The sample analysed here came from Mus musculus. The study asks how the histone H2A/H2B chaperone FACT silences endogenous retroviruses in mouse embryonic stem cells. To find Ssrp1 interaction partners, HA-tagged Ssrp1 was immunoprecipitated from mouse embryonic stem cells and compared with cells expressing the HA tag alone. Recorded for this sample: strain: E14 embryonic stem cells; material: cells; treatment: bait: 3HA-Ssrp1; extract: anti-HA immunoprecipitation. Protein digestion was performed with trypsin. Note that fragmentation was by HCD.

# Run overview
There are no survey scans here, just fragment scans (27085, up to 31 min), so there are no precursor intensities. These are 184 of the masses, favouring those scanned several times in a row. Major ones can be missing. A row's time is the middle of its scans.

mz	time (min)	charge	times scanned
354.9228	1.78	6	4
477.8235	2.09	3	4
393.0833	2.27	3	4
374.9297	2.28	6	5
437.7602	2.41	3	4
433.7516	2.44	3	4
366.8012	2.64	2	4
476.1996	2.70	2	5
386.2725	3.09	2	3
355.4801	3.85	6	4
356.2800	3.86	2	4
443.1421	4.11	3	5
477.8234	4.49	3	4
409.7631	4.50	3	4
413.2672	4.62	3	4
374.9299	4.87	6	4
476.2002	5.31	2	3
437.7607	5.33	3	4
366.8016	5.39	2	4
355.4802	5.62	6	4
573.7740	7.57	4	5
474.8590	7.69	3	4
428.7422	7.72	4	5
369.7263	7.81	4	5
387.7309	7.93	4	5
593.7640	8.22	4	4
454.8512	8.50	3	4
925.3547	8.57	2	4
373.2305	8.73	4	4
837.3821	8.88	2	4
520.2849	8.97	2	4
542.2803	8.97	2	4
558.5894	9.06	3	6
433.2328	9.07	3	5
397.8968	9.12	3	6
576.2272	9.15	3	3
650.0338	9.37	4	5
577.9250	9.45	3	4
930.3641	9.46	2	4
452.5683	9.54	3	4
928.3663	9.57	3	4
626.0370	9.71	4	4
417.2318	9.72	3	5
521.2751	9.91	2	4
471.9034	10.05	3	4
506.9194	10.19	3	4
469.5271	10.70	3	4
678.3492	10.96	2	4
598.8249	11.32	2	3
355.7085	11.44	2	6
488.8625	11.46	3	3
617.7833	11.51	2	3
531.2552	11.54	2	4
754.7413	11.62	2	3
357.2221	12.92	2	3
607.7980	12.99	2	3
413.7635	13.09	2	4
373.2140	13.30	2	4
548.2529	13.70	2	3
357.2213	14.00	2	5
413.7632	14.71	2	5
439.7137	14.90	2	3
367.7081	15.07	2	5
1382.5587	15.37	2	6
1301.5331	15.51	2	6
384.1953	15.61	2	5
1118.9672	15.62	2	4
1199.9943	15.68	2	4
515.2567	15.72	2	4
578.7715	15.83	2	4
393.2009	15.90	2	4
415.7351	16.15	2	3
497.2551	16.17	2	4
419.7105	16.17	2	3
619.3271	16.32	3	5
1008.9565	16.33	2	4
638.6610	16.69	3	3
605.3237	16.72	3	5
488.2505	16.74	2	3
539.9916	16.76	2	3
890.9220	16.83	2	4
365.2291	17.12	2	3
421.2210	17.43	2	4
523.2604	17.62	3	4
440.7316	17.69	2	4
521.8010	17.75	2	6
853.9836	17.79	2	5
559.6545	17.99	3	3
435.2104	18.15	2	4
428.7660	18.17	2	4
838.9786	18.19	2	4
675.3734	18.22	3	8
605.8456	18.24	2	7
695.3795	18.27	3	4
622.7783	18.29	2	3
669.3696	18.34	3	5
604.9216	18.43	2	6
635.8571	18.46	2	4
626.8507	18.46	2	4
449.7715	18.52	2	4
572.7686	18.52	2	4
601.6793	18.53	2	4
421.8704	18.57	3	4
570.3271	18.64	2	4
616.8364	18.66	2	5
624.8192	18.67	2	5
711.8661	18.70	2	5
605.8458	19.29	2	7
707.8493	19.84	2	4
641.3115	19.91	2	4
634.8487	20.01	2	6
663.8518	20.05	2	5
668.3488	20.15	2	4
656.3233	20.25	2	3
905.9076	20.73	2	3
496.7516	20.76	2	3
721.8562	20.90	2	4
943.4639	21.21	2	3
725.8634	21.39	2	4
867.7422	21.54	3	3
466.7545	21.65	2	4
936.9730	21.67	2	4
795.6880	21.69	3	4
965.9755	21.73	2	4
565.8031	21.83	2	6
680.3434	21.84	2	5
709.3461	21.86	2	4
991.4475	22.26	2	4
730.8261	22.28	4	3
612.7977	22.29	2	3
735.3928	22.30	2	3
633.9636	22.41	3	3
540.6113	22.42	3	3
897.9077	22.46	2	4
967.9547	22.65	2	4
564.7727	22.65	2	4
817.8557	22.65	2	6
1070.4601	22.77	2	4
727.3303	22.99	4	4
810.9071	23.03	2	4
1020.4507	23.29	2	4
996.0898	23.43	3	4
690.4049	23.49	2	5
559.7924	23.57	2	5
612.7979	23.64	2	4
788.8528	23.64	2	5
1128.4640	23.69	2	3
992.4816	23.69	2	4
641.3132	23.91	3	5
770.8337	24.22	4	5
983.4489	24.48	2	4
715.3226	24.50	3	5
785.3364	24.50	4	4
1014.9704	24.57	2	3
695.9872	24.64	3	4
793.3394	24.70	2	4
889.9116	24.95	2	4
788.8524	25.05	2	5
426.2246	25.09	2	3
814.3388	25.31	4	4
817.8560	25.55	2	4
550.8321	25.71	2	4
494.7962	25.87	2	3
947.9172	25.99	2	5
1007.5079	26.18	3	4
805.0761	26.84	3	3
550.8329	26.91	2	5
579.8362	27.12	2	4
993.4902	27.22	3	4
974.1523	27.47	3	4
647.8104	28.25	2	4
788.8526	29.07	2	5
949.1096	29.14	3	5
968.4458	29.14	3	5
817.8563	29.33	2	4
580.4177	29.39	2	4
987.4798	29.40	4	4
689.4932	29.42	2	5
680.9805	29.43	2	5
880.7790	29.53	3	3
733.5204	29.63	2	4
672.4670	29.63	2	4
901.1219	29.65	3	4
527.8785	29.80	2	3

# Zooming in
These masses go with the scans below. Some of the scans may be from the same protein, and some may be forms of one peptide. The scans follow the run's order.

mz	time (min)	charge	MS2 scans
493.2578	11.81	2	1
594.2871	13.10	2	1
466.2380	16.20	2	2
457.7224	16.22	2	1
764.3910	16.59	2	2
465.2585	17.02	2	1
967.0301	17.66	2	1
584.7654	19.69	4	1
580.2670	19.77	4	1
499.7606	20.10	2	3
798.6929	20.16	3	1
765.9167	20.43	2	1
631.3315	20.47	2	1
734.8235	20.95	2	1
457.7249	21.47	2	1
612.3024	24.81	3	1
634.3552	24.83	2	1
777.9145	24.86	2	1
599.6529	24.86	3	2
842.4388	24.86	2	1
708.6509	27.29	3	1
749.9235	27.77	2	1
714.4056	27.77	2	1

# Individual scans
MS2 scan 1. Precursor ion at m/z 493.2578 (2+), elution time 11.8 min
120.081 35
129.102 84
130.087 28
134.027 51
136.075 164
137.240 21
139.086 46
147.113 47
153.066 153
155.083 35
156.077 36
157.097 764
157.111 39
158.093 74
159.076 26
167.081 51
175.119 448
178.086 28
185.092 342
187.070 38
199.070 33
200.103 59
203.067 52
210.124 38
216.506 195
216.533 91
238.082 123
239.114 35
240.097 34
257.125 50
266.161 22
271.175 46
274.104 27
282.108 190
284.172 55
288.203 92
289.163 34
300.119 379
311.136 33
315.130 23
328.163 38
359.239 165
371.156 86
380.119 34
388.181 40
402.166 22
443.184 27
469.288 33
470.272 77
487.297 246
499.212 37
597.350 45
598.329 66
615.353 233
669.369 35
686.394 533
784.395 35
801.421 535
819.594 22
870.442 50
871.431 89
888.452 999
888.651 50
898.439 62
Ranked matches:
1) PSDAQQALR 99%
From: Lamina-associated polypeptide 2, isoforms alpha/zeta (Tmpo, Q61033)
Assignments: 888.452 = y8, 157.097 = a2, 801.421 = y7, 686.394 = y6, 175.119 = y1, 300.119 = b3, 185.092 = b2, 487.297 = y4, 615.353 = y5, 282.108 = b3-H2O, 359.239 = y3, 288.203 = y2, 871.431 = y8-NH3, 371.156 = b4, 470.272 = y4-NH3, 158.093 = y1-NH3, 598.329 = y5-NH3, 200.103 = int AQ, 203.067 = int SD, 167.081 = b2-H2O, 257.125 = int QQ, 870.442 = y8-H2O, 271.175 = y2-NH3, 328.163 = int AQQ, 187.070 = int DA, 499.212 = b5, 669.369 = y6-NH3, 784.395 = y7-NH3, 469.288 = y4-H2O, 274.104 = int SDA, 159.076 = int DA-CO, 315.130 = int DAQ

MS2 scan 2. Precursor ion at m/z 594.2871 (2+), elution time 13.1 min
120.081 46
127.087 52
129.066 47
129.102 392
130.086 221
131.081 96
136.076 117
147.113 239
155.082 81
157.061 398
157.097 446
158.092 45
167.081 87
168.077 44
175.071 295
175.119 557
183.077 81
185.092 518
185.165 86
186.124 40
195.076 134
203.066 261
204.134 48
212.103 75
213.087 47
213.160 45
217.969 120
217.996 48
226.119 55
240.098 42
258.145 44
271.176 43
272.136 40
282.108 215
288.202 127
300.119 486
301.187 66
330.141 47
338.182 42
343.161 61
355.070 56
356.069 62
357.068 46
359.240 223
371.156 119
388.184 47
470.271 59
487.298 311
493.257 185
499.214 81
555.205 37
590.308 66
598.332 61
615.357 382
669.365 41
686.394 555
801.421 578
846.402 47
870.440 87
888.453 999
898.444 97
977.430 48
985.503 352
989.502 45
Relative to scan 1, this peptide measures about 202.06 Da heavier. Shared peaks include that scan's y1, y2, y3, y4, y5, y6, y7 and y8.
Ranked matches:
1) SDPSDAQQALR 99%
From: Lamina-associated polypeptide 2, isoforms alpha/zeta (Tmpo, Q61033)
Assignments: 888.453 = y8, 801.421 = y7, 175.119 = y1, 686.394 = y6, 185.092 = int PS, 300.119 = b3, 157.097 = int PS-CO, 615.357 = y5, 985.503 = y9, 487.298 = y4, 175.071 = a2, 203.066 = b2, 359.240 = y3, 282.108 = b3-H2O, 493.257 = y9²⁺, 288.202 = y2, 371.156 = int PSDA, 167.081 = int PS-H2O, 870.440 = y8-H2O, 499.214 = int PSDAQ, 598.332 = y5-NH3, 470.271 = y4-NH3, 213.087 = int DP, 158.092 = y1-NH3, 271.176 = y2-NH3, 669.365 = y6-NH3, 555.205 = b6-H2O

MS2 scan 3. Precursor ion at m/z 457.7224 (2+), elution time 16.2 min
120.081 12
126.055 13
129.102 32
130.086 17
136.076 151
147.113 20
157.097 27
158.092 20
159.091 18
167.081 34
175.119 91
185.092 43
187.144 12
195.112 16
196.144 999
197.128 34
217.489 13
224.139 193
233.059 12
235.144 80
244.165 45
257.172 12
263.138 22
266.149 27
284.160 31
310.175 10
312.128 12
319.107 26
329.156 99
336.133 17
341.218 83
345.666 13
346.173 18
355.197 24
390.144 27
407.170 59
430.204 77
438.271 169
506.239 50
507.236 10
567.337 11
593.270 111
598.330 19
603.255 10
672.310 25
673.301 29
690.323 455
Ranked matches:
1) [-17.0265]-QLPSVAC[+58.0055]R 90%
From: Lamina-associated polypeptide 2, isoforms alpha/zeta (Tmpo, Q61033)
Assignments: 690.323 = y6, 593.270 = y5, 175.119 = y1, 407.170 = y3, 506.239 = y4, 197.128 = a2, 284.160 = int PSV, 673.301 = y6-NH3, 390.144 = y3-NH3, 266.149 = int PSV-H2O, 319.107 = y2-NH3, 672.310 = y6-H2O, 355.197 = int PSVA, 158.092 = y1-NH3, 336.133 = y2, 345.666 = y6²⁺

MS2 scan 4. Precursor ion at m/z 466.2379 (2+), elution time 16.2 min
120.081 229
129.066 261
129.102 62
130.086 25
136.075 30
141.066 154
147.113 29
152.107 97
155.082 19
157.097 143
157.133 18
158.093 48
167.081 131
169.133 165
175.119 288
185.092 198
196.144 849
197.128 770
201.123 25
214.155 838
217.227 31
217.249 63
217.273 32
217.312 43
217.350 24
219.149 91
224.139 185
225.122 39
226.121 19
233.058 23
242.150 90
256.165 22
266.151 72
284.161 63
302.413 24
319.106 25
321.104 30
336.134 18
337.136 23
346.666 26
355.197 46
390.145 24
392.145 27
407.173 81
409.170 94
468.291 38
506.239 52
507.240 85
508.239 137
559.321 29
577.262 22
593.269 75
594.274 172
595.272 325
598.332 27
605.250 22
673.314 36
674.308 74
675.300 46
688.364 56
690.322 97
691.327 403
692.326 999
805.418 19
Relative to scan 3, the neutral mass is about 17.03 Da heavier. Shared peaks include scan 3's y1, y2, y3, y4, y5 and y6.
Ranked matches:
1) QLPSVAC[+58.0055]R 90%
From: Lamina-associated polypeptide 2, isoforms alpha/zeta (Tmpo, Q61033)
Assignments: 214.155 = a2, 175.119 = y1, 224.139 = b2-H2O, 690.322 = y6, 242.150 = b2, 407.173 = y3, 593.269 = y5, 266.151 = int PSV-H2O, 284.161 = int PSV, 506.239 = y4, 158.093 = y1-NH3, 355.197 = int PSVA, 225.122 = b2-NH3, 319.106 = y2-NH3, 390.145 = y3-NH3, 336.134 = y2

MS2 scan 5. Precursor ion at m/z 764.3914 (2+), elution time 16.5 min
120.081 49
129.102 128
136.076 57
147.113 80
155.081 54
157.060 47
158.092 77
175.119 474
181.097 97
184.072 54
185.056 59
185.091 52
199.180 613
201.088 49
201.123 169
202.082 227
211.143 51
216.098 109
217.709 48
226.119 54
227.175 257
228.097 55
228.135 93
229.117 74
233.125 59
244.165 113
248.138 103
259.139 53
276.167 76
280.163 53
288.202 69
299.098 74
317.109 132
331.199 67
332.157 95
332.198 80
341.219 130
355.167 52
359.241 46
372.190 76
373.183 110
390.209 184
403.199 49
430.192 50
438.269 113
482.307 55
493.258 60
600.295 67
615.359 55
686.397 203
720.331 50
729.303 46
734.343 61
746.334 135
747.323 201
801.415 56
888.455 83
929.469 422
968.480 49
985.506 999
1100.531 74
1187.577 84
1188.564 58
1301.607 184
Against scan 2, this peptide measures about 340.21 Da heavier. The peaks in common include scan 2's y2, y3, y5, y6, y7, y8, y9 and y9²⁺.
Ranked matches:
1) IINSDPSDAQQALR 99%
From: Lamina-associated polypeptide 2, isoforms alpha/zeta (Tmpo, Q61033)
Assignments: 985.506 = y9, 199.180 = a2, 175.119 = y1, 227.175 = b2, 202.082 = int NS, 686.397 = y6, 1301.607 = y12, 317.109 = int NSD, 341.219 = b3, 228.135 = int IN, 1187.577 = y11, 888.455 = y8, 158.092 = y1-NH3, 1100.531 = y10, 299.098 = int NSD-H2O, 288.202 = y2, 493.258 = y9²⁺, 801.415 = y7, 615.359 = y5, 184.072 = int NS-H2O, 185.091 = int PS, 430.192 = int INSD, 968.480 = y9-NH3, 359.241 = y3

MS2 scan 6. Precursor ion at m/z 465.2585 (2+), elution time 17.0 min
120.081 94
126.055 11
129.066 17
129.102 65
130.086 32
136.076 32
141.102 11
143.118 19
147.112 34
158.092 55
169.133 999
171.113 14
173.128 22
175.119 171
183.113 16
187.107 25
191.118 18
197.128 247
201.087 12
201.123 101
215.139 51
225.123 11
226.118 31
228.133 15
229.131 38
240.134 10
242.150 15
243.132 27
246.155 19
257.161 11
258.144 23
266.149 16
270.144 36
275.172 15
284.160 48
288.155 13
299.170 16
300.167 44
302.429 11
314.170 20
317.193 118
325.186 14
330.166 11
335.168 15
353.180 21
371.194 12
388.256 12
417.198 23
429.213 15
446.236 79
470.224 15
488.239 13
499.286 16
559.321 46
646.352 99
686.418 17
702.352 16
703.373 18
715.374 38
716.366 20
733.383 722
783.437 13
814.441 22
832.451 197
Ranked matches:
1) PVSSIEAAR 99%
From: Lamina-associated polypeptide 2, isoforms alpha/zeta (Tmpo, Q61033)
Assignments: 169.133 = a2, 733.383 = y7, 197.128 = b2, 832.451 = y8, 175.119 = y1, 317.193 = y3, 201.123 = int SI, 646.352 = y6, 446.236 = y4, 158.092 = y1-NH3, 215.139 = int IE-CO, 284.160 = b3, 559.321 = y5, 300.167 = y3-NH3, 715.374 = y7-H2O, 229.131 = y2-NH3, 270.144 = int SSI-H2O, 243.132 = int IE, 187.107 = int VS, 417.198 = int SSIE, 814.441 = y8-H2O, 173.128 = int SI-CO, 353.180 = b4-H2O, 314.170 = int IEA, 246.155 = y2, 266.149 = b3-H2O, 183.113 = int SI-H2O, 429.213 = y4-NH3, 288.155 = int SSI, 201.087 = int EA, 371.194 = b4, 225.123 = int IE-H2O, 330.166 = int SIE

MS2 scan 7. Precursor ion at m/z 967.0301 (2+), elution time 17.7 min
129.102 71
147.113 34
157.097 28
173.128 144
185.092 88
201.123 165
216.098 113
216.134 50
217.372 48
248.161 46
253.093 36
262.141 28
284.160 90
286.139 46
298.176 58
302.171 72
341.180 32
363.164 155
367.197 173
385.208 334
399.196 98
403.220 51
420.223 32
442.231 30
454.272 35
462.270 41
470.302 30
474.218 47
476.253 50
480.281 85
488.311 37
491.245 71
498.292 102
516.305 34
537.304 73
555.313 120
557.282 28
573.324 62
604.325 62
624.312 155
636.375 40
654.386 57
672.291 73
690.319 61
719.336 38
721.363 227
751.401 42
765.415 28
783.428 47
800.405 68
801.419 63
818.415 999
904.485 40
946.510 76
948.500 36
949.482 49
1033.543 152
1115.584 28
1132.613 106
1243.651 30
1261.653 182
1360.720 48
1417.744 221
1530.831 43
Ranked matches:
1) SLTTLGVEVSKPPPQHDK 99%
From: Lamina-associated polypeptide 2, isoforms alpha/zeta (Tmpo, Q61033)
Assignments: 818.415 = y7, 385.208 = b4-H2O, 721.363 = y6, 1417.744 = y13, 1261.653 = y11, 201.123 = b2, 624.312 = y5, 1033.543 = y9, 173.128 = a2, 555.313 = b6-H2O, 1132.613 = y10, 498.292 = b5-H2O, 399.196 = y3, 284.160 = b3-H2O, 946.510 = y8, 302.171 = b3, 129.102 = y1-H2O, 800.405 = y7-H2O, 573.324 = b6, 654.386 = b7-H2O, 403.220 = b4, 216.134 = int SK, 1360.720 = y12, 783.428 = b8-H2O, 286.139 = int GVE, 1530.831 = y14, 488.311 = a5, 253.093 = int HD, 516.305 = b5, 147.113 = y1, 420.223 = int PPPQ, 1243.651 = y11-H2O, 1115.584 = y10-NH3, 157.097 = int GV, 262.141 = y2, 557.282 = int PPPQH

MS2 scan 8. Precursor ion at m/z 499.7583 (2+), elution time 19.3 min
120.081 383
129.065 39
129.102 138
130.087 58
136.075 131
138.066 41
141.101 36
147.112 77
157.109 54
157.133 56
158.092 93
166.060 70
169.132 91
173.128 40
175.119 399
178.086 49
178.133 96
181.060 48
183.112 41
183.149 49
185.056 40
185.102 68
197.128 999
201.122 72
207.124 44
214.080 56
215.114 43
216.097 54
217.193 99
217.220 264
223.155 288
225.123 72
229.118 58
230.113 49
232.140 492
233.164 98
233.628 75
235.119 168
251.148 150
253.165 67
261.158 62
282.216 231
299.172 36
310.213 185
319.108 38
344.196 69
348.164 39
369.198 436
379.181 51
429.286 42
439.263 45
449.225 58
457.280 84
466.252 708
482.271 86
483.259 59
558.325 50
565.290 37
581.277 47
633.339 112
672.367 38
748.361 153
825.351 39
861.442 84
Ranked matches:
1) HLDLALC[+58.0055]R 90%
From: Lamina-associated polypeptide 2, isoforms alpha/zeta (Tmpo, Q61033)
Assignments: 175.119 = y1, 223.155 = a2, 748.361 = y6, 251.148 = b2, 633.339 = y5, 158.092 = y1-NH3, 861.442 = y7, 449.225 = y3, 157.109 = y1-H2O, 348.164 = b3-H2O, 319.108 = y2-NH3

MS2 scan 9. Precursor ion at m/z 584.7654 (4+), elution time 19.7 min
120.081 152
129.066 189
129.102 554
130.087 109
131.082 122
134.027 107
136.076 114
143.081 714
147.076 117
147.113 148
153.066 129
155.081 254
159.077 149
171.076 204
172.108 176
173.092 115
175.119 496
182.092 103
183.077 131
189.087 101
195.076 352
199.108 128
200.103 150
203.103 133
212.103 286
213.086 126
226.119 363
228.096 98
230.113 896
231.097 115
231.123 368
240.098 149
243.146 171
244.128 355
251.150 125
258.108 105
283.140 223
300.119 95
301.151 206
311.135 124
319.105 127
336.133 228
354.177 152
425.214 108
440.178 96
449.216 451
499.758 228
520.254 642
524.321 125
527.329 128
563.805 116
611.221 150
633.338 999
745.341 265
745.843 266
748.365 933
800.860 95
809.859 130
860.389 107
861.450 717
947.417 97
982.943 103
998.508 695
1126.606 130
Against scan 8, the neutral mass is about 1337.53 Da heavier. The peaks in common include scan 8's y1, y3, y5, y6 and y7.
Ranked matches:
1) AATQASSTESC[+58.0055]DKHLDLALC[+58.0055]R 90%
From: Lamina-associated polypeptide 2, isoforms alpha/zeta (Tmpo, Q61033)
Assignments: 633.338 = y5, 748.365 = y6, 230.113 = int TQ, 861.450 = y7, 143.081 = b2, 998.508 = y8, 520.254 = y4, 175.119 = y1, 449.216 = y3, 226.119 = b3-H2O, 244.128 = b3, 212.103 = int TQ-H2O, 745.843 = y12²⁺ 13C, 745.341 = y12²⁺, 155.081 = int AT-H2O, 499.758 = y8²⁺, 336.133 = y2, 283.140 = int ATQ-H2O, 301.151 = int ATQ, 171.076 = int ST-H2O, 172.108 = int QA-CO, 354.177 = b4-H2O, 200.103 = int QA, 159.077 = int AS, 203.103 = int TE-CO, 809.859 = y13²⁺, 1126.606 = y9, 319.105 = y2-NH3, 213.086 = int TE-H2O, 251.150 = int HL, 131.082 = int AS-CO, 563.805 = y9²⁺, 231.097 = int TE, 173.092 = int AT, 425.214 = b5-H2O, 860.389 = y14²⁺, 982.943 = y17²⁺, 189.087 = int ST, 947.417 = y16²⁺, 800.860 = y13-H2O²⁺

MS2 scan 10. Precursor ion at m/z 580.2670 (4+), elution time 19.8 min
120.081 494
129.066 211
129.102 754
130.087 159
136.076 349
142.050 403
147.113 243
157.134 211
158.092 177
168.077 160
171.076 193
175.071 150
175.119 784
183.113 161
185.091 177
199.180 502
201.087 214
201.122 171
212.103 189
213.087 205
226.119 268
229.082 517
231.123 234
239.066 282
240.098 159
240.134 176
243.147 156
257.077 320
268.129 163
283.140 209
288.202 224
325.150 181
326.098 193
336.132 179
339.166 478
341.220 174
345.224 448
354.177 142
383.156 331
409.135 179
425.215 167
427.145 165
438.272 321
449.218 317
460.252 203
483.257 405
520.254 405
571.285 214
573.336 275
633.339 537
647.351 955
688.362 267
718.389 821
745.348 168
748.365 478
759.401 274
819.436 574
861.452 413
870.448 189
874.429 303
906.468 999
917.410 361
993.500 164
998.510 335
Ranked matches:
1) AAT[-18.0106]QASSTESC[+58.0055]DKHLDLALC[+58.0055]R 15%
2) AATQASST[-18.0106]ESC[+58.0055]DKHLDLALC[+58.0055]R 5%
3) AATQAS[-18.0106]STESC[+58.0055]DKHLDLALC[+58.0055]R 5%
4) AATQASS[-18.0106]TESC[+58.0055]DKHLDLALC[+58.0055]R 5%
5) something unlisted 70%
From: Lamina-associated polypeptide 2, isoforms alpha/zeta (Tmpo, Q61033), if the peptide is right
Assignments (first sequence): 175.119 = y1, 633.339 = y5, 748.365 = y6, 861.452 = y7, 520.254 = y4, 998.510 = y8, 449.218 = y3, 226.119 = b3, 283.140 = int AT[-18.0106]Q, 336.132 = y2, 158.092 = y1-NH3, 745.348 = y12²⁺, 425.215 = b5, 354.177 = b4

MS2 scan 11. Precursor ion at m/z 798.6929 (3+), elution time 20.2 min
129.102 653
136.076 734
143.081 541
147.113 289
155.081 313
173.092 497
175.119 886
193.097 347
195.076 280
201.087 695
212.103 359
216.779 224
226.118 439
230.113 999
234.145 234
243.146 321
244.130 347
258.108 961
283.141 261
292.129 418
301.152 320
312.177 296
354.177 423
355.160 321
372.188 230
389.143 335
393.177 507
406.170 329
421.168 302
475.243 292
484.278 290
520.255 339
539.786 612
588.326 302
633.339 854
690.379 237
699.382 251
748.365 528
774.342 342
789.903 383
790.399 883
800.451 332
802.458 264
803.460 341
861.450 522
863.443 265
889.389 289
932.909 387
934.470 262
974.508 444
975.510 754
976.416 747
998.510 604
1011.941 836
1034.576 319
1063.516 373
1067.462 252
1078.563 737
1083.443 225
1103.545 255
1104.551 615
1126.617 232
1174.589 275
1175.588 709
Ranked matches:
1) AATQASSTESC[+58.0055]DK[+58.0055]HLDLALC[+58.0055]R 35%
2) something unlisted 65%
From: Lamina-associated polypeptide 2, isoforms alpha/zeta (Tmpo, Q61033), if the peptide is right
Assignments: 175.119 = y1, 633.339 = y5, 1011.941 = y17²⁺, 976.416 = y16²⁺, 998.510 = y8, 143.081 = b2, 748.365 = y6, 861.450 = y7, 226.118 = b3-H2O, 354.177 = b4-H2O, 932.909 = y15²⁺, 244.130 = b3, 774.342 = y12²⁺, 520.255 = y4, 355.160 = b4-NH3, 301.152 = int ATQ, 889.389 = y14²⁺, 283.141 = int ATQ-H2O, 1067.462 = y18-NH3²⁺, 372.188 = b4

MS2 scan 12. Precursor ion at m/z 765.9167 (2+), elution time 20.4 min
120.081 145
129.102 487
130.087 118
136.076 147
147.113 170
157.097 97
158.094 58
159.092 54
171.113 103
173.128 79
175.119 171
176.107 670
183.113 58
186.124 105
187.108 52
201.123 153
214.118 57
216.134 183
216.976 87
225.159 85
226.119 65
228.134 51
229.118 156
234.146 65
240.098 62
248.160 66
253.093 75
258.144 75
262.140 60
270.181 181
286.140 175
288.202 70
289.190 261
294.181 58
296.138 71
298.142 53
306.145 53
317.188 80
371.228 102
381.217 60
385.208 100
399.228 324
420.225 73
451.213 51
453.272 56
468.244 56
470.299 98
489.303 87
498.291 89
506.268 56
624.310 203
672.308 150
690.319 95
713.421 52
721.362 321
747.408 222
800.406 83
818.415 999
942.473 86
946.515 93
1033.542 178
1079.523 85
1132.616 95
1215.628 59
Against scan 7, this peptide measures about 402.23 Da lighter. Shared peaks include scan 7's y1, y2, y5, y6, y7, y8 and y9.
Ranked matches:
1) LGVEVSKPPPQHDK 99%
From: Lamina-associated polypeptide 2, isoforms alpha/zeta (Tmpo, Q61033)
Assignments: 818.415 = y7, 129.102 = y1-H2O, 399.228 = b4, 721.362 = y6, 624.310 = y5, 270.181 = b3, 1033.542 = y9, 286.140 = int GVE, 147.113 = y1, 672.308 = int PPPQHD, 130.087 = y1-NH3, 171.113 = b2, 371.228 = a4, 385.208 = int GVEV, 470.299 = a5, 946.515 = y8, 498.291 = b5, 800.406 = y7-H2O, 420.225 = int PPPQ, 262.140 = y2, 381.217 = b4-H2O, 713.421 = b7

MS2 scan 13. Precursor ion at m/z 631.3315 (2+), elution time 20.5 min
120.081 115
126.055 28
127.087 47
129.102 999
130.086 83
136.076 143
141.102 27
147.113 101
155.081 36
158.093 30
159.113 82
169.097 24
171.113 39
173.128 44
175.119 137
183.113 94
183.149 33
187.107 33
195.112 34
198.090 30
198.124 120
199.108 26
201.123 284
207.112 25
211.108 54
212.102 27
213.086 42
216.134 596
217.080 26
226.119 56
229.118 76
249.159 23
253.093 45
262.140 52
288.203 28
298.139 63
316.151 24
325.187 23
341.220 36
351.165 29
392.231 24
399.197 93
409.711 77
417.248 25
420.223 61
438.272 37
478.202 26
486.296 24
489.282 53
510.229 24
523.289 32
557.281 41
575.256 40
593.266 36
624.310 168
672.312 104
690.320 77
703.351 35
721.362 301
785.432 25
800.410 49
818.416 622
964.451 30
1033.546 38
Against scan 12, this peptide measures about 269.17 Da lighter. Recurring here: that scan's y1, y2, y5, y6, y7 and y9. Moved by the same mass: scan 12's b5 to 229.118 (b2 here).
Ranked matches:
1) EVSKPPPQHDK 99%
From: Lamina-associated polypeptide 2, isoforms alpha/zeta (Tmpo, Q61033)
Assignments: 129.102 = y1-H2O, 818.416 = y7, 721.362 = y6, 201.123 = a2, 624.310 = y5, 672.312 = int PPPQHD, 147.113 = y1, 399.197 = y3, 130.086 = y1-NH3, 409.711 = y7²⁺, 229.118 = b2, 298.139 = b3-H2O, 420.223 = int PPPQ, 211.108 = b2-H2O, 262.140 = y2, 800.410 = y7-H2O, 557.281 = int PPPQH, 575.256 = int PPQHD, 1033.546 = y9, 703.351 = y6-H2O, 523.289 = b5-H2O, 478.202 = int PQHD, 510.229 = y4-NH3, 316.151 = b3

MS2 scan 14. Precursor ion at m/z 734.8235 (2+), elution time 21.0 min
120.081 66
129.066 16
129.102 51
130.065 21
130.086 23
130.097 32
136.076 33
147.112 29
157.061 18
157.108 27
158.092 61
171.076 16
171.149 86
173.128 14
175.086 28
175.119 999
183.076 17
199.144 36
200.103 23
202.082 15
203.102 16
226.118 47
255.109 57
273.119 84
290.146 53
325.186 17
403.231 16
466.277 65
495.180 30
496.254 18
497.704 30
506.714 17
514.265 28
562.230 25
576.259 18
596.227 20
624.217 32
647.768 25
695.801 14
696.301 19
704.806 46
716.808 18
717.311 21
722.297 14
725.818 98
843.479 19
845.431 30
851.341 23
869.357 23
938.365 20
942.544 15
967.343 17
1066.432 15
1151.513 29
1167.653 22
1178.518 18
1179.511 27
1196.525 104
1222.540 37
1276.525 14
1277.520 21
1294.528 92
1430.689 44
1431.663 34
Ranked matches:
1) VVEEEWQQIDR, carrying a calcium ion in place of two protons (+37.947 Da) at an undetermined site 90%
From: Lamina-associated polypeptide 2, isoforms alpha/zeta (Tmpo, Q61033)
Assignments: 175.119 = y1, 725.818 = precursor-H2O²⁺, 1294.528 = b10, 171.149 = a2, 273.119 = y2-NH3, 158.092 = y1-NH3, 290.146 = y2, 199.144 = b2, 624.217 = b5, 845.431 = y6, 495.180 = b4, 1151.513 = a9, 514.265 = y4-NH3, 1179.511 = b9, 157.108 = y1-H2O, 1277.520 = b10-NH3, 596.227 = a5, 938.365 = b7, 403.231 = y3, 1066.432 = b8, 1276.525 = b10-H2O

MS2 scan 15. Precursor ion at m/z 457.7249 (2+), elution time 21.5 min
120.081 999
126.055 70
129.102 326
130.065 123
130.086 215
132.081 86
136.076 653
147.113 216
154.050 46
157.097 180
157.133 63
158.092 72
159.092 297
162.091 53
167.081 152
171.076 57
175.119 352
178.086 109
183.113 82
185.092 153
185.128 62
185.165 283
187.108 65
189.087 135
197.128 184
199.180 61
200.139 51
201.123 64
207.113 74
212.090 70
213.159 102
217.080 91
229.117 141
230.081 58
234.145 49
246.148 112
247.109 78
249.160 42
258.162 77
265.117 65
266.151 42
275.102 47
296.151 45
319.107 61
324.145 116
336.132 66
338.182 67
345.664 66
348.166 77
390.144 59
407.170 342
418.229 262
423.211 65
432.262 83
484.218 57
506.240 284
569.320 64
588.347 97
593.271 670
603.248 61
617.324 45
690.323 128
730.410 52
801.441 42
Same precursor as scan 3, but 5 min later. Shared peaks include scan 3's y1, y2, y3, y4, y5, y6 and y6²⁺.
Ranked matches:
1) [-17.0265]-QLPSVAC[+58.0055]R 90%
From: Lamina-associated polypeptide 2, isoforms alpha/zeta (Tmpo, Q61033)
Assignments: 593.271 = y5, 175.119 = y1, 407.170 = y3, 506.240 = y4, 197.128 = a2, 690.323 = y6, 207.113 = b2-H2O, 158.092 = y1-NH3, 345.664 = y6²⁺, 336.132 = y2, 319.107 = y2-NH3, 390.144 = y3-NH3

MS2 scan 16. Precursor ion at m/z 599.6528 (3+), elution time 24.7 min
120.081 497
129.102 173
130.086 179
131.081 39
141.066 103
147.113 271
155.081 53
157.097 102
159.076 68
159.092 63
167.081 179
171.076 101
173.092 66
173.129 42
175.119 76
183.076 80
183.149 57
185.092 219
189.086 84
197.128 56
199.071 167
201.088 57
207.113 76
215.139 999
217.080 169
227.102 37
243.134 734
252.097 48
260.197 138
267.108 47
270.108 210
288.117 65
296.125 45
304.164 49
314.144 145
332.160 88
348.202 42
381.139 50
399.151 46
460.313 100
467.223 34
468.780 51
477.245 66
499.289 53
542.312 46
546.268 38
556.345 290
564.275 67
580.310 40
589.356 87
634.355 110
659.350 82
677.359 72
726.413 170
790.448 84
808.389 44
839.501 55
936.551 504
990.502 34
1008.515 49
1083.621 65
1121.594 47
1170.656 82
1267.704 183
Ranked matches:
1) IEASEPSFPLHESILK 99%
From: Lamina-associated polypeptide 2, isoforms alpha/zeta (Tmpo, Q61033)
Assignments: 215.139 = a2, 243.134 = b2, 936.551 = y8, 120.081 = imm(F), 147.113 = y1, 185.092 = int PS, 270.108 = int EAS-H2O, 1267.704 = y11, 130.086 = y1-NH3, 167.081 = int PS-H2O, 129.102 = y1-H2O, 726.413 = y6, 217.080 = int SE, 199.071 = int SE-H2O, 260.197 = y2, 634.355 = y11²⁺, 141.066 = int AS-H2O, 157.097 = int PS-CO, 460.313 = y4, 332.160 = int PSF, 589.356 = y5, 189.086 = int SE-CO, 1170.656 = y10, 183.076 = int EA-H2O, 677.359 = int PLHESI, 159.076 = int AS, 564.275 = int PLHES, 477.245 = int PLHE, 173.092 = int EA-CO, 288.117 = int EAS, 1083.621 = y9, 201.088 = int EA, 839.501 = y7, 468.780 = y8²⁺, 267.108 = int HE, 542.312 = y9²⁺, 348.202 = int PLH, 131.081 = int AS-CO, 227.102 = int EP, 467.223 = int LHES

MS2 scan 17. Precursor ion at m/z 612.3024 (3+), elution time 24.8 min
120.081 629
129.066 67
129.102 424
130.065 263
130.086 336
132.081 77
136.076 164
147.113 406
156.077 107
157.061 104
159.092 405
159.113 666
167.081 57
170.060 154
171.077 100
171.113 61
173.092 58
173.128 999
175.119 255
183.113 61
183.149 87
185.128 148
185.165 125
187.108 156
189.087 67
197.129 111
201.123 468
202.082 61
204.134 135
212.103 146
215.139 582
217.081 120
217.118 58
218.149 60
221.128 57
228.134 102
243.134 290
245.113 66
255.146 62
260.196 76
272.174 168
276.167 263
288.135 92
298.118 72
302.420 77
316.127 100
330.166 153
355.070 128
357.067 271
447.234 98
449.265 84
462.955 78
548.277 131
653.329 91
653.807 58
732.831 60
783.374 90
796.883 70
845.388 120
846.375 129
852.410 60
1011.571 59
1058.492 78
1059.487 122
Ranked matches:
1) IEASEPSFPLHESILK + a calcium ion in place of two protons (+37.947 Da) (site open) 40%
2) something unlisted 60%
From: Lamina-associated polypeptide 2, isoforms alpha/zeta (Tmpo, Q61033), if the peptide is right
Assignments: 120.081 = imm(F), 215.139 = a2, 129.102 = y1-H2O, 147.113 = y1, 130.086 = y1-NH3, 243.134 = b2, 653.329 = y11²⁺, 260.196 = y2, 796.883 = y14²⁺

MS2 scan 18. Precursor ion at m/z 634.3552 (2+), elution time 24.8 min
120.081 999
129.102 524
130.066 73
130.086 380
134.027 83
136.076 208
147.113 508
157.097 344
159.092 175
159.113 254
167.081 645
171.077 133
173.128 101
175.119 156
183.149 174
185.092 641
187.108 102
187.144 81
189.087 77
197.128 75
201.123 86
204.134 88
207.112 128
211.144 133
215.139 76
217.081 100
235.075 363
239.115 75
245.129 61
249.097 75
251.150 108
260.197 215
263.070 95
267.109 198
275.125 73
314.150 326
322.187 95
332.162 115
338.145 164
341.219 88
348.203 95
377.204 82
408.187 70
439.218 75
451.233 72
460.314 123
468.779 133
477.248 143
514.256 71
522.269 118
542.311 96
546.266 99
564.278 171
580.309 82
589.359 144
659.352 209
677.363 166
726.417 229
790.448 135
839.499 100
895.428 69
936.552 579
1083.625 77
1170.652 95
Against scan 16, the neutral mass is about 529.24 Da lighter. The peaks in common include that scan's y5, y6, y7, y8, y8²⁺, y9, y9²⁺ and y10.
Ranked matches:
1) PSFPLHESILK 99%
From: Lamina-associated polypeptide 2, isoforms alpha/zeta (Tmpo, Q61033)
Assignments: 120.081 = imm(F), 167.081 = b2-H2O, 185.092 = b2, 936.552 = y8, 129.102 = y1-H2O, 147.113 = y1, 130.086 = y1-NH3, 157.097 = a2, 314.150 = b3-H2O, 726.417 = y6, 260.197 = y2, 267.109 = int HE, 183.149 = int PL-CO, 564.278 = int PLHES, 677.363 = int PLHESI, 589.359 = y5, 477.248 = int PLHE, 468.779 = y8²⁺, 211.144 = int PL, 460.314 = y4, 332.162 = b3, 251.150 = int LH, 173.128 = int SI-CO, 839.499 = y7, 217.081 = int ES, 542.311 = y9²⁺, 1170.652 = y10, 348.203 = int PLH, 201.123 = int SI, 1083.625 = y9, 189.087 = int ES-CO, 439.218 = b8-H2O²⁺, 239.115 = int HE-CO, 249.097 = int HE-H2O, 895.428 = b8, 245.129 = int FP

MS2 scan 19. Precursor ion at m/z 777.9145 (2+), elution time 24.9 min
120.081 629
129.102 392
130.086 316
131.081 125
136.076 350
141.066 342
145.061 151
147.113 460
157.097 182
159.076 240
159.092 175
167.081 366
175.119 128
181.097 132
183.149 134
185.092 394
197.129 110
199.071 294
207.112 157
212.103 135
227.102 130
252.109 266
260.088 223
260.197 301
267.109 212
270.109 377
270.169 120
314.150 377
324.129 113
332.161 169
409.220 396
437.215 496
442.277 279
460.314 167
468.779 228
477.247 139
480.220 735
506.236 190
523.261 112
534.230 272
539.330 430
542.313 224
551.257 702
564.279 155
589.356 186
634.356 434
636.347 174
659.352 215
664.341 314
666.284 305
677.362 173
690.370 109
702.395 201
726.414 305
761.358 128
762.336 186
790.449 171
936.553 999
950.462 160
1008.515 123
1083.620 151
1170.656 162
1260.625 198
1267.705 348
Against scan 16, the neutral mass is about 242.12 Da lighter. Shared peaks include scan 16's y6, y8, y8²⁺, y9, y9²⁺, y10, y11 and y11²⁺.
Ranked matches:
1) ASEPSFPLHESILK 99%
From: Lamina-associated polypeptide 2, isoforms alpha/zeta (Tmpo, Q61033)
Assignments: 936.553 = y8, 120.081 = imm(F), 147.113 = y1, 634.356 = y11²⁺, 129.102 = y1-H2O, 270.109 = b3-H2O, 314.150 = int PSF-H2O, 1267.705 = y11, 141.066 = b2-H2O, 130.086 = y1-NH3, 726.414 = y6, 260.197 = y2, 159.076 = b2, 468.779 = y8²⁺, 542.313 = y9²⁺, 589.356 = y5, 677.362 = int PLHESI, 332.161 = int PSF, 460.314 = y4, 1170.656 = y10, 564.279 = int PLHES, 1083.620 = y9, 477.247 = int PLHE, 131.081 = a2, 690.370 = y12-NH3²⁺

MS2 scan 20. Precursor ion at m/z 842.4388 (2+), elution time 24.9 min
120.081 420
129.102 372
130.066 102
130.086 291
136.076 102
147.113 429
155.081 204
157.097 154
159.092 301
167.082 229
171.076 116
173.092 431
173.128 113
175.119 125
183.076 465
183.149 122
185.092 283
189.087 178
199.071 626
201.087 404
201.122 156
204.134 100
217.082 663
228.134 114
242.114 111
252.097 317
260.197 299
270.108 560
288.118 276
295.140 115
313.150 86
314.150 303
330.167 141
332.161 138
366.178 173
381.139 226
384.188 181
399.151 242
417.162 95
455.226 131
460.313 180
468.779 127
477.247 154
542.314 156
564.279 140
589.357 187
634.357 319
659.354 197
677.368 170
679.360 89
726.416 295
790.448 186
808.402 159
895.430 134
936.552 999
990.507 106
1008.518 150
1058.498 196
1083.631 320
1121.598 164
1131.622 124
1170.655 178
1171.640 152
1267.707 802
Relative to scan 16, the neutral mass is about 113.07 Da lighter. Shared peaks include that scan's y5, y6, y8, y8²⁺, y9²⁺, y10, y11 and y11²⁺.
Ranked matches:
1) EASEPSFPLHESILK 99%
From: Lamina-associated polypeptide 2, isoforms alpha/zeta (Tmpo, Q61033)
Assignments: 936.552 = y8, 1267.707 = y11, 217.082 = int SE, 199.071 = int SE-H2O, 270.108 = b3-H2O, 183.076 = b2-H2O, 173.092 = a2, 147.113 = y1, 120.081 = imm(F), 201.087 = b2, 129.102 = y1-H2O, 634.357 = y11²⁺, 314.150 = int PSF-H2O, 260.197 = y2, 726.416 = y6, 130.086 = y1-NH3, 185.092 = int PS, 288.118 = b3, 399.151 = b4-H2O, 167.082 = int PS-H2O, 589.357 = y5, 460.313 = y4, 1170.655 = y10, 189.087 = int SE-CO, 542.314 = y9²⁺, 201.122 = int SI, 477.247 = int PLHE, 157.097 = int PS-CO, 330.167 = int ESI, 564.279 = int PLHES, 332.161 = int PSF, 468.779 = y8²⁺, 173.128 = int SI-CO, 417.162 = b4, 679.360 = int PSFPLH

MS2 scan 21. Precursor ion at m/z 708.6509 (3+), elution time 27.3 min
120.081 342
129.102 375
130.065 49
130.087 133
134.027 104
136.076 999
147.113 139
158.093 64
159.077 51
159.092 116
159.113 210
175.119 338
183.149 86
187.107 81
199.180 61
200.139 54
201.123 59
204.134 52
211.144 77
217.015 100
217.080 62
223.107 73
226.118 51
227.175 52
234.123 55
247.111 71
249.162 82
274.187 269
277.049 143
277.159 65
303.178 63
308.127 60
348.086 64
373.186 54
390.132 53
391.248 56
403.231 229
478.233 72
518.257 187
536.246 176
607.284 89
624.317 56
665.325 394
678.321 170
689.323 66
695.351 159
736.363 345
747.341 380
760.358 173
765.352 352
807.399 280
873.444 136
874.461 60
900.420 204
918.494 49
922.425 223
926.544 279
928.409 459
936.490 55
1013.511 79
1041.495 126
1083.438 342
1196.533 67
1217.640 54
Ranked matches:
1) RTYDAASYLC[+58.0055]DAAFDEVR 90%
From: Lamina-associated polypeptide 2, isoforms alpha/zeta (Tmpo, Q61033)
Assignments: 136.076 = imm(Y), 928.409 = b8, 665.325 = y5, 747.341 = b7-H2O, 765.352 = b7, 736.363 = y6, 120.081 = imm(F), 1083.438 = y9, 175.119 = y1, 807.399 = y7, 274.187 = y2, 403.231 = y3, 922.425 = y8, 900.420 = a8, 518.257 = y4, 536.246 = b4, 678.321 = b6, 277.049 = int C[+58.0055]D, 1041.495 = b9, 607.284 = b5, 1013.511 = a9, 1196.533 = y10, 158.093 = y1-NH3, 348.086 = int C[+58.0055]DA, 390.132 = int LC[+58.0055]D, 159.077 = int AS

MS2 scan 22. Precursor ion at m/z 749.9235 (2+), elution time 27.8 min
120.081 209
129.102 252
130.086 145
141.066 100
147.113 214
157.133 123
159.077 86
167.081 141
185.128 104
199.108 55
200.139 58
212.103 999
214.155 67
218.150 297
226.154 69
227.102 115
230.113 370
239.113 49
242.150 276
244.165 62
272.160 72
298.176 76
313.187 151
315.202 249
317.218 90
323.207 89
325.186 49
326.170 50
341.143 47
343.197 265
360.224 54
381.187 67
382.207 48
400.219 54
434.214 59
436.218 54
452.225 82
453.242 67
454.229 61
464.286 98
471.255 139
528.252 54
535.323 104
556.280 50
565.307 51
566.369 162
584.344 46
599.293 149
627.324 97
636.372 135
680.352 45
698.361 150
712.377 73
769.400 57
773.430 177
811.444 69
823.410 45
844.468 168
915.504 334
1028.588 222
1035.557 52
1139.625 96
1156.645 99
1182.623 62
Ranked matches:
1) ASALQIAAHTAFVAK 99%
From: Lamina-associated polypeptide 2, isoforms alpha/zeta (Tmpo, Q61033)
Assignments: 212.103 = b3-H2O, 230.113 = b3, 915.504 = y9, 218.150 = y2, 242.150 = int LQ, 343.197 = b4, 129.102 = y1-H2O, 315.202 = a4, 1028.588 = y10, 147.113 = y1, 120.081 = imm(F), 773.430 = y7, 844.468 = y8, 313.187 = int ALQ, 130.086 = y1-NH3, 471.255 = b5, 636.372 = y6, 157.133 = int AL-CO, 185.128 = int AL, 535.323 = y5, 141.066 = b2-H2O, 1156.645 = y11, 464.286 = y4, 1139.625 = y11-NH3, 317.218 = y3, 159.077 = b2, 272.160 = int SAL, 381.187 = int AAHT, 453.242 = b5-H2O, 214.155 = int LQ-CO, 1182.623 = b12, 454.229 = b5-NH3, 200.139 = y2-H2O, 400.219 = int SALQ, 1035.557 = b11, 239.113 = int HT, 325.186 = b4-H2O, 584.344 = b6

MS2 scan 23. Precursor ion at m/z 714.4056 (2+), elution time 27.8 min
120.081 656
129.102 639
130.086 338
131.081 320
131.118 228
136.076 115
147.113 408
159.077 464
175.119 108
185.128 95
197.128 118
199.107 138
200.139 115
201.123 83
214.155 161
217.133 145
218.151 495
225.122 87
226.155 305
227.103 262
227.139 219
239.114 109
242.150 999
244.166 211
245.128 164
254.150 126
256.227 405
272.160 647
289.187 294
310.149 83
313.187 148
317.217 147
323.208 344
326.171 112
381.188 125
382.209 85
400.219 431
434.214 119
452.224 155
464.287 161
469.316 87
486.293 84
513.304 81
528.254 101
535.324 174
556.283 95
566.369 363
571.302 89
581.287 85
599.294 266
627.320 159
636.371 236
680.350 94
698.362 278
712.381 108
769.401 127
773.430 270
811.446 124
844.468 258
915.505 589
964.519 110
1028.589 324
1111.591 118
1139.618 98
Against scan 22, this peptide measures about 71.04 Da lighter. Recurring here: that scan's y3, y4, y5, y6, y7, y8, y9 and y10. Moved by the same mass: that scan's b3 to 159.077 (b2 here), b4 to 272.160 (b3 here), b5 to 400.219 (b4 here), b6 to 513.304 (b5 here), b11 to 964.519 (b10 here).
Ranked matches:
1) SALQIAAHTAFVAK 99%
From: Lamina-associated polypeptide 2, isoforms alpha/zeta (Tmpo, Q61033)
Assignments: 242.150 = int LQ, 120.081 = imm(F), 272.160 = b3, 129.102 = y1-H2O, 915.505 = y9, 218.151 = y2, 159.077 = b2, 400.219 = b4, 147.113 = y1, 130.086 = y1-NH3, 1028.589 = y10, 131.081 = a2, 773.430 = y7, 844.468 = y8, 636.371 = y6, 244.166 = a3, 535.324 = y5, 464.287 = y4, 214.155 = int LQ-CO, 313.187 = int ALQ, 317.217 = y3, 254.150 = b3-H2O, 381.188 = int AAHT, 1111.591 = b11, 200.139 = y2-H2O, 964.519 = b10, 239.114 = int HT, 1139.618 = y11-NH3, 185.128 = int AL, 382.209 = b4-H2O, 310.149 = int AHT, 201.123 = y2-NH3, 513.304 = b5

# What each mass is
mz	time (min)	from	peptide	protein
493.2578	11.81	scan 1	PSDAQQALR	Tmpo
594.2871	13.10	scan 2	SDPSDAQQALR	Tmpo
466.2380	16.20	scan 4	QLPSVAC[+58.0055]R	Tmpo
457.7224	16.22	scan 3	[-17.0265]-QLPSVAC[+58.0055]R	Tmpo
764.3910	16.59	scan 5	IINSDPSDAQQALR	Tmpo
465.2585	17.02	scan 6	PVSSIEAAR	Tmpo
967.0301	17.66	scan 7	SLTTLGVEVSKPPPQHDK	Tmpo
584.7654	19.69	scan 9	AATQASSTESC[+58.0055]DKHLDLALC[+58.0055]R	Tmpo
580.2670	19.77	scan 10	AAT[-18.0106]QASSTESC[+58.0055]DKHLDLALC[+58.0055]R (only a guess)	Tmpo, if the peptide is right
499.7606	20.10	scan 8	HLDLALC[+58.0055]R	Tmpo
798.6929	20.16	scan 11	AATQASSTESC[+58.0055]DK[+58.0055]HLDLALC[+58.0055]R (only a guess)	Tmpo, if the peptide is right
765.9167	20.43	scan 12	LGVEVSKPPPQHDK	Tmpo
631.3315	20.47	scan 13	EVSKPPPQHDK	Tmpo
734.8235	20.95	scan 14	VVEEEWQQIDR and a calcium ion in place of two protons (+37.947 Da), position not fixed by the fragments	Tmpo
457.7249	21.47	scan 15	[-17.0265]-QLPSVAC[+58.0055]R	Tmpo
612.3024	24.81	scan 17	IEASEPSFPLHESILK plus a calcium ion in place of two protons (+37.947 Da), site not determined (only a guess)	Tmpo, if the peptide is right
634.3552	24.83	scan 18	PSFPLHESILK	Tmpo
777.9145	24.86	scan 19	ASEPSFPLHESILK	Tmpo
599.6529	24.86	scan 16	IEASEPSFPLHESILK	Tmpo
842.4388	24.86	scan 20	EASEPSFPLHESILK	Tmpo
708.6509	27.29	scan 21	RTYDAASYLC[+58.0055]DAAFDEVR	Tmpo
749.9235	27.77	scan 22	ASALQIAAHTAFVAK	Tmpo
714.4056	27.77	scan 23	SALQIAAHTAFVAK	Tmpo

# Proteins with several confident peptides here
- Scans 1, 2, 3, 4, 5, 6, 7, 8, 9, 12, 13, 14, 15, 16, 18, 19, 20, 21, 22 and 23: 18 peptides of Lamina-associated polypeptide 2, isoforms alpha/zeta (Tmpo, Q61033). These scans cover residues 466-518, 520-528, 550-570, 576-590, 602-615 and 619-636 of its 693 residues. Scans 10, 11 and 17 may belong here too.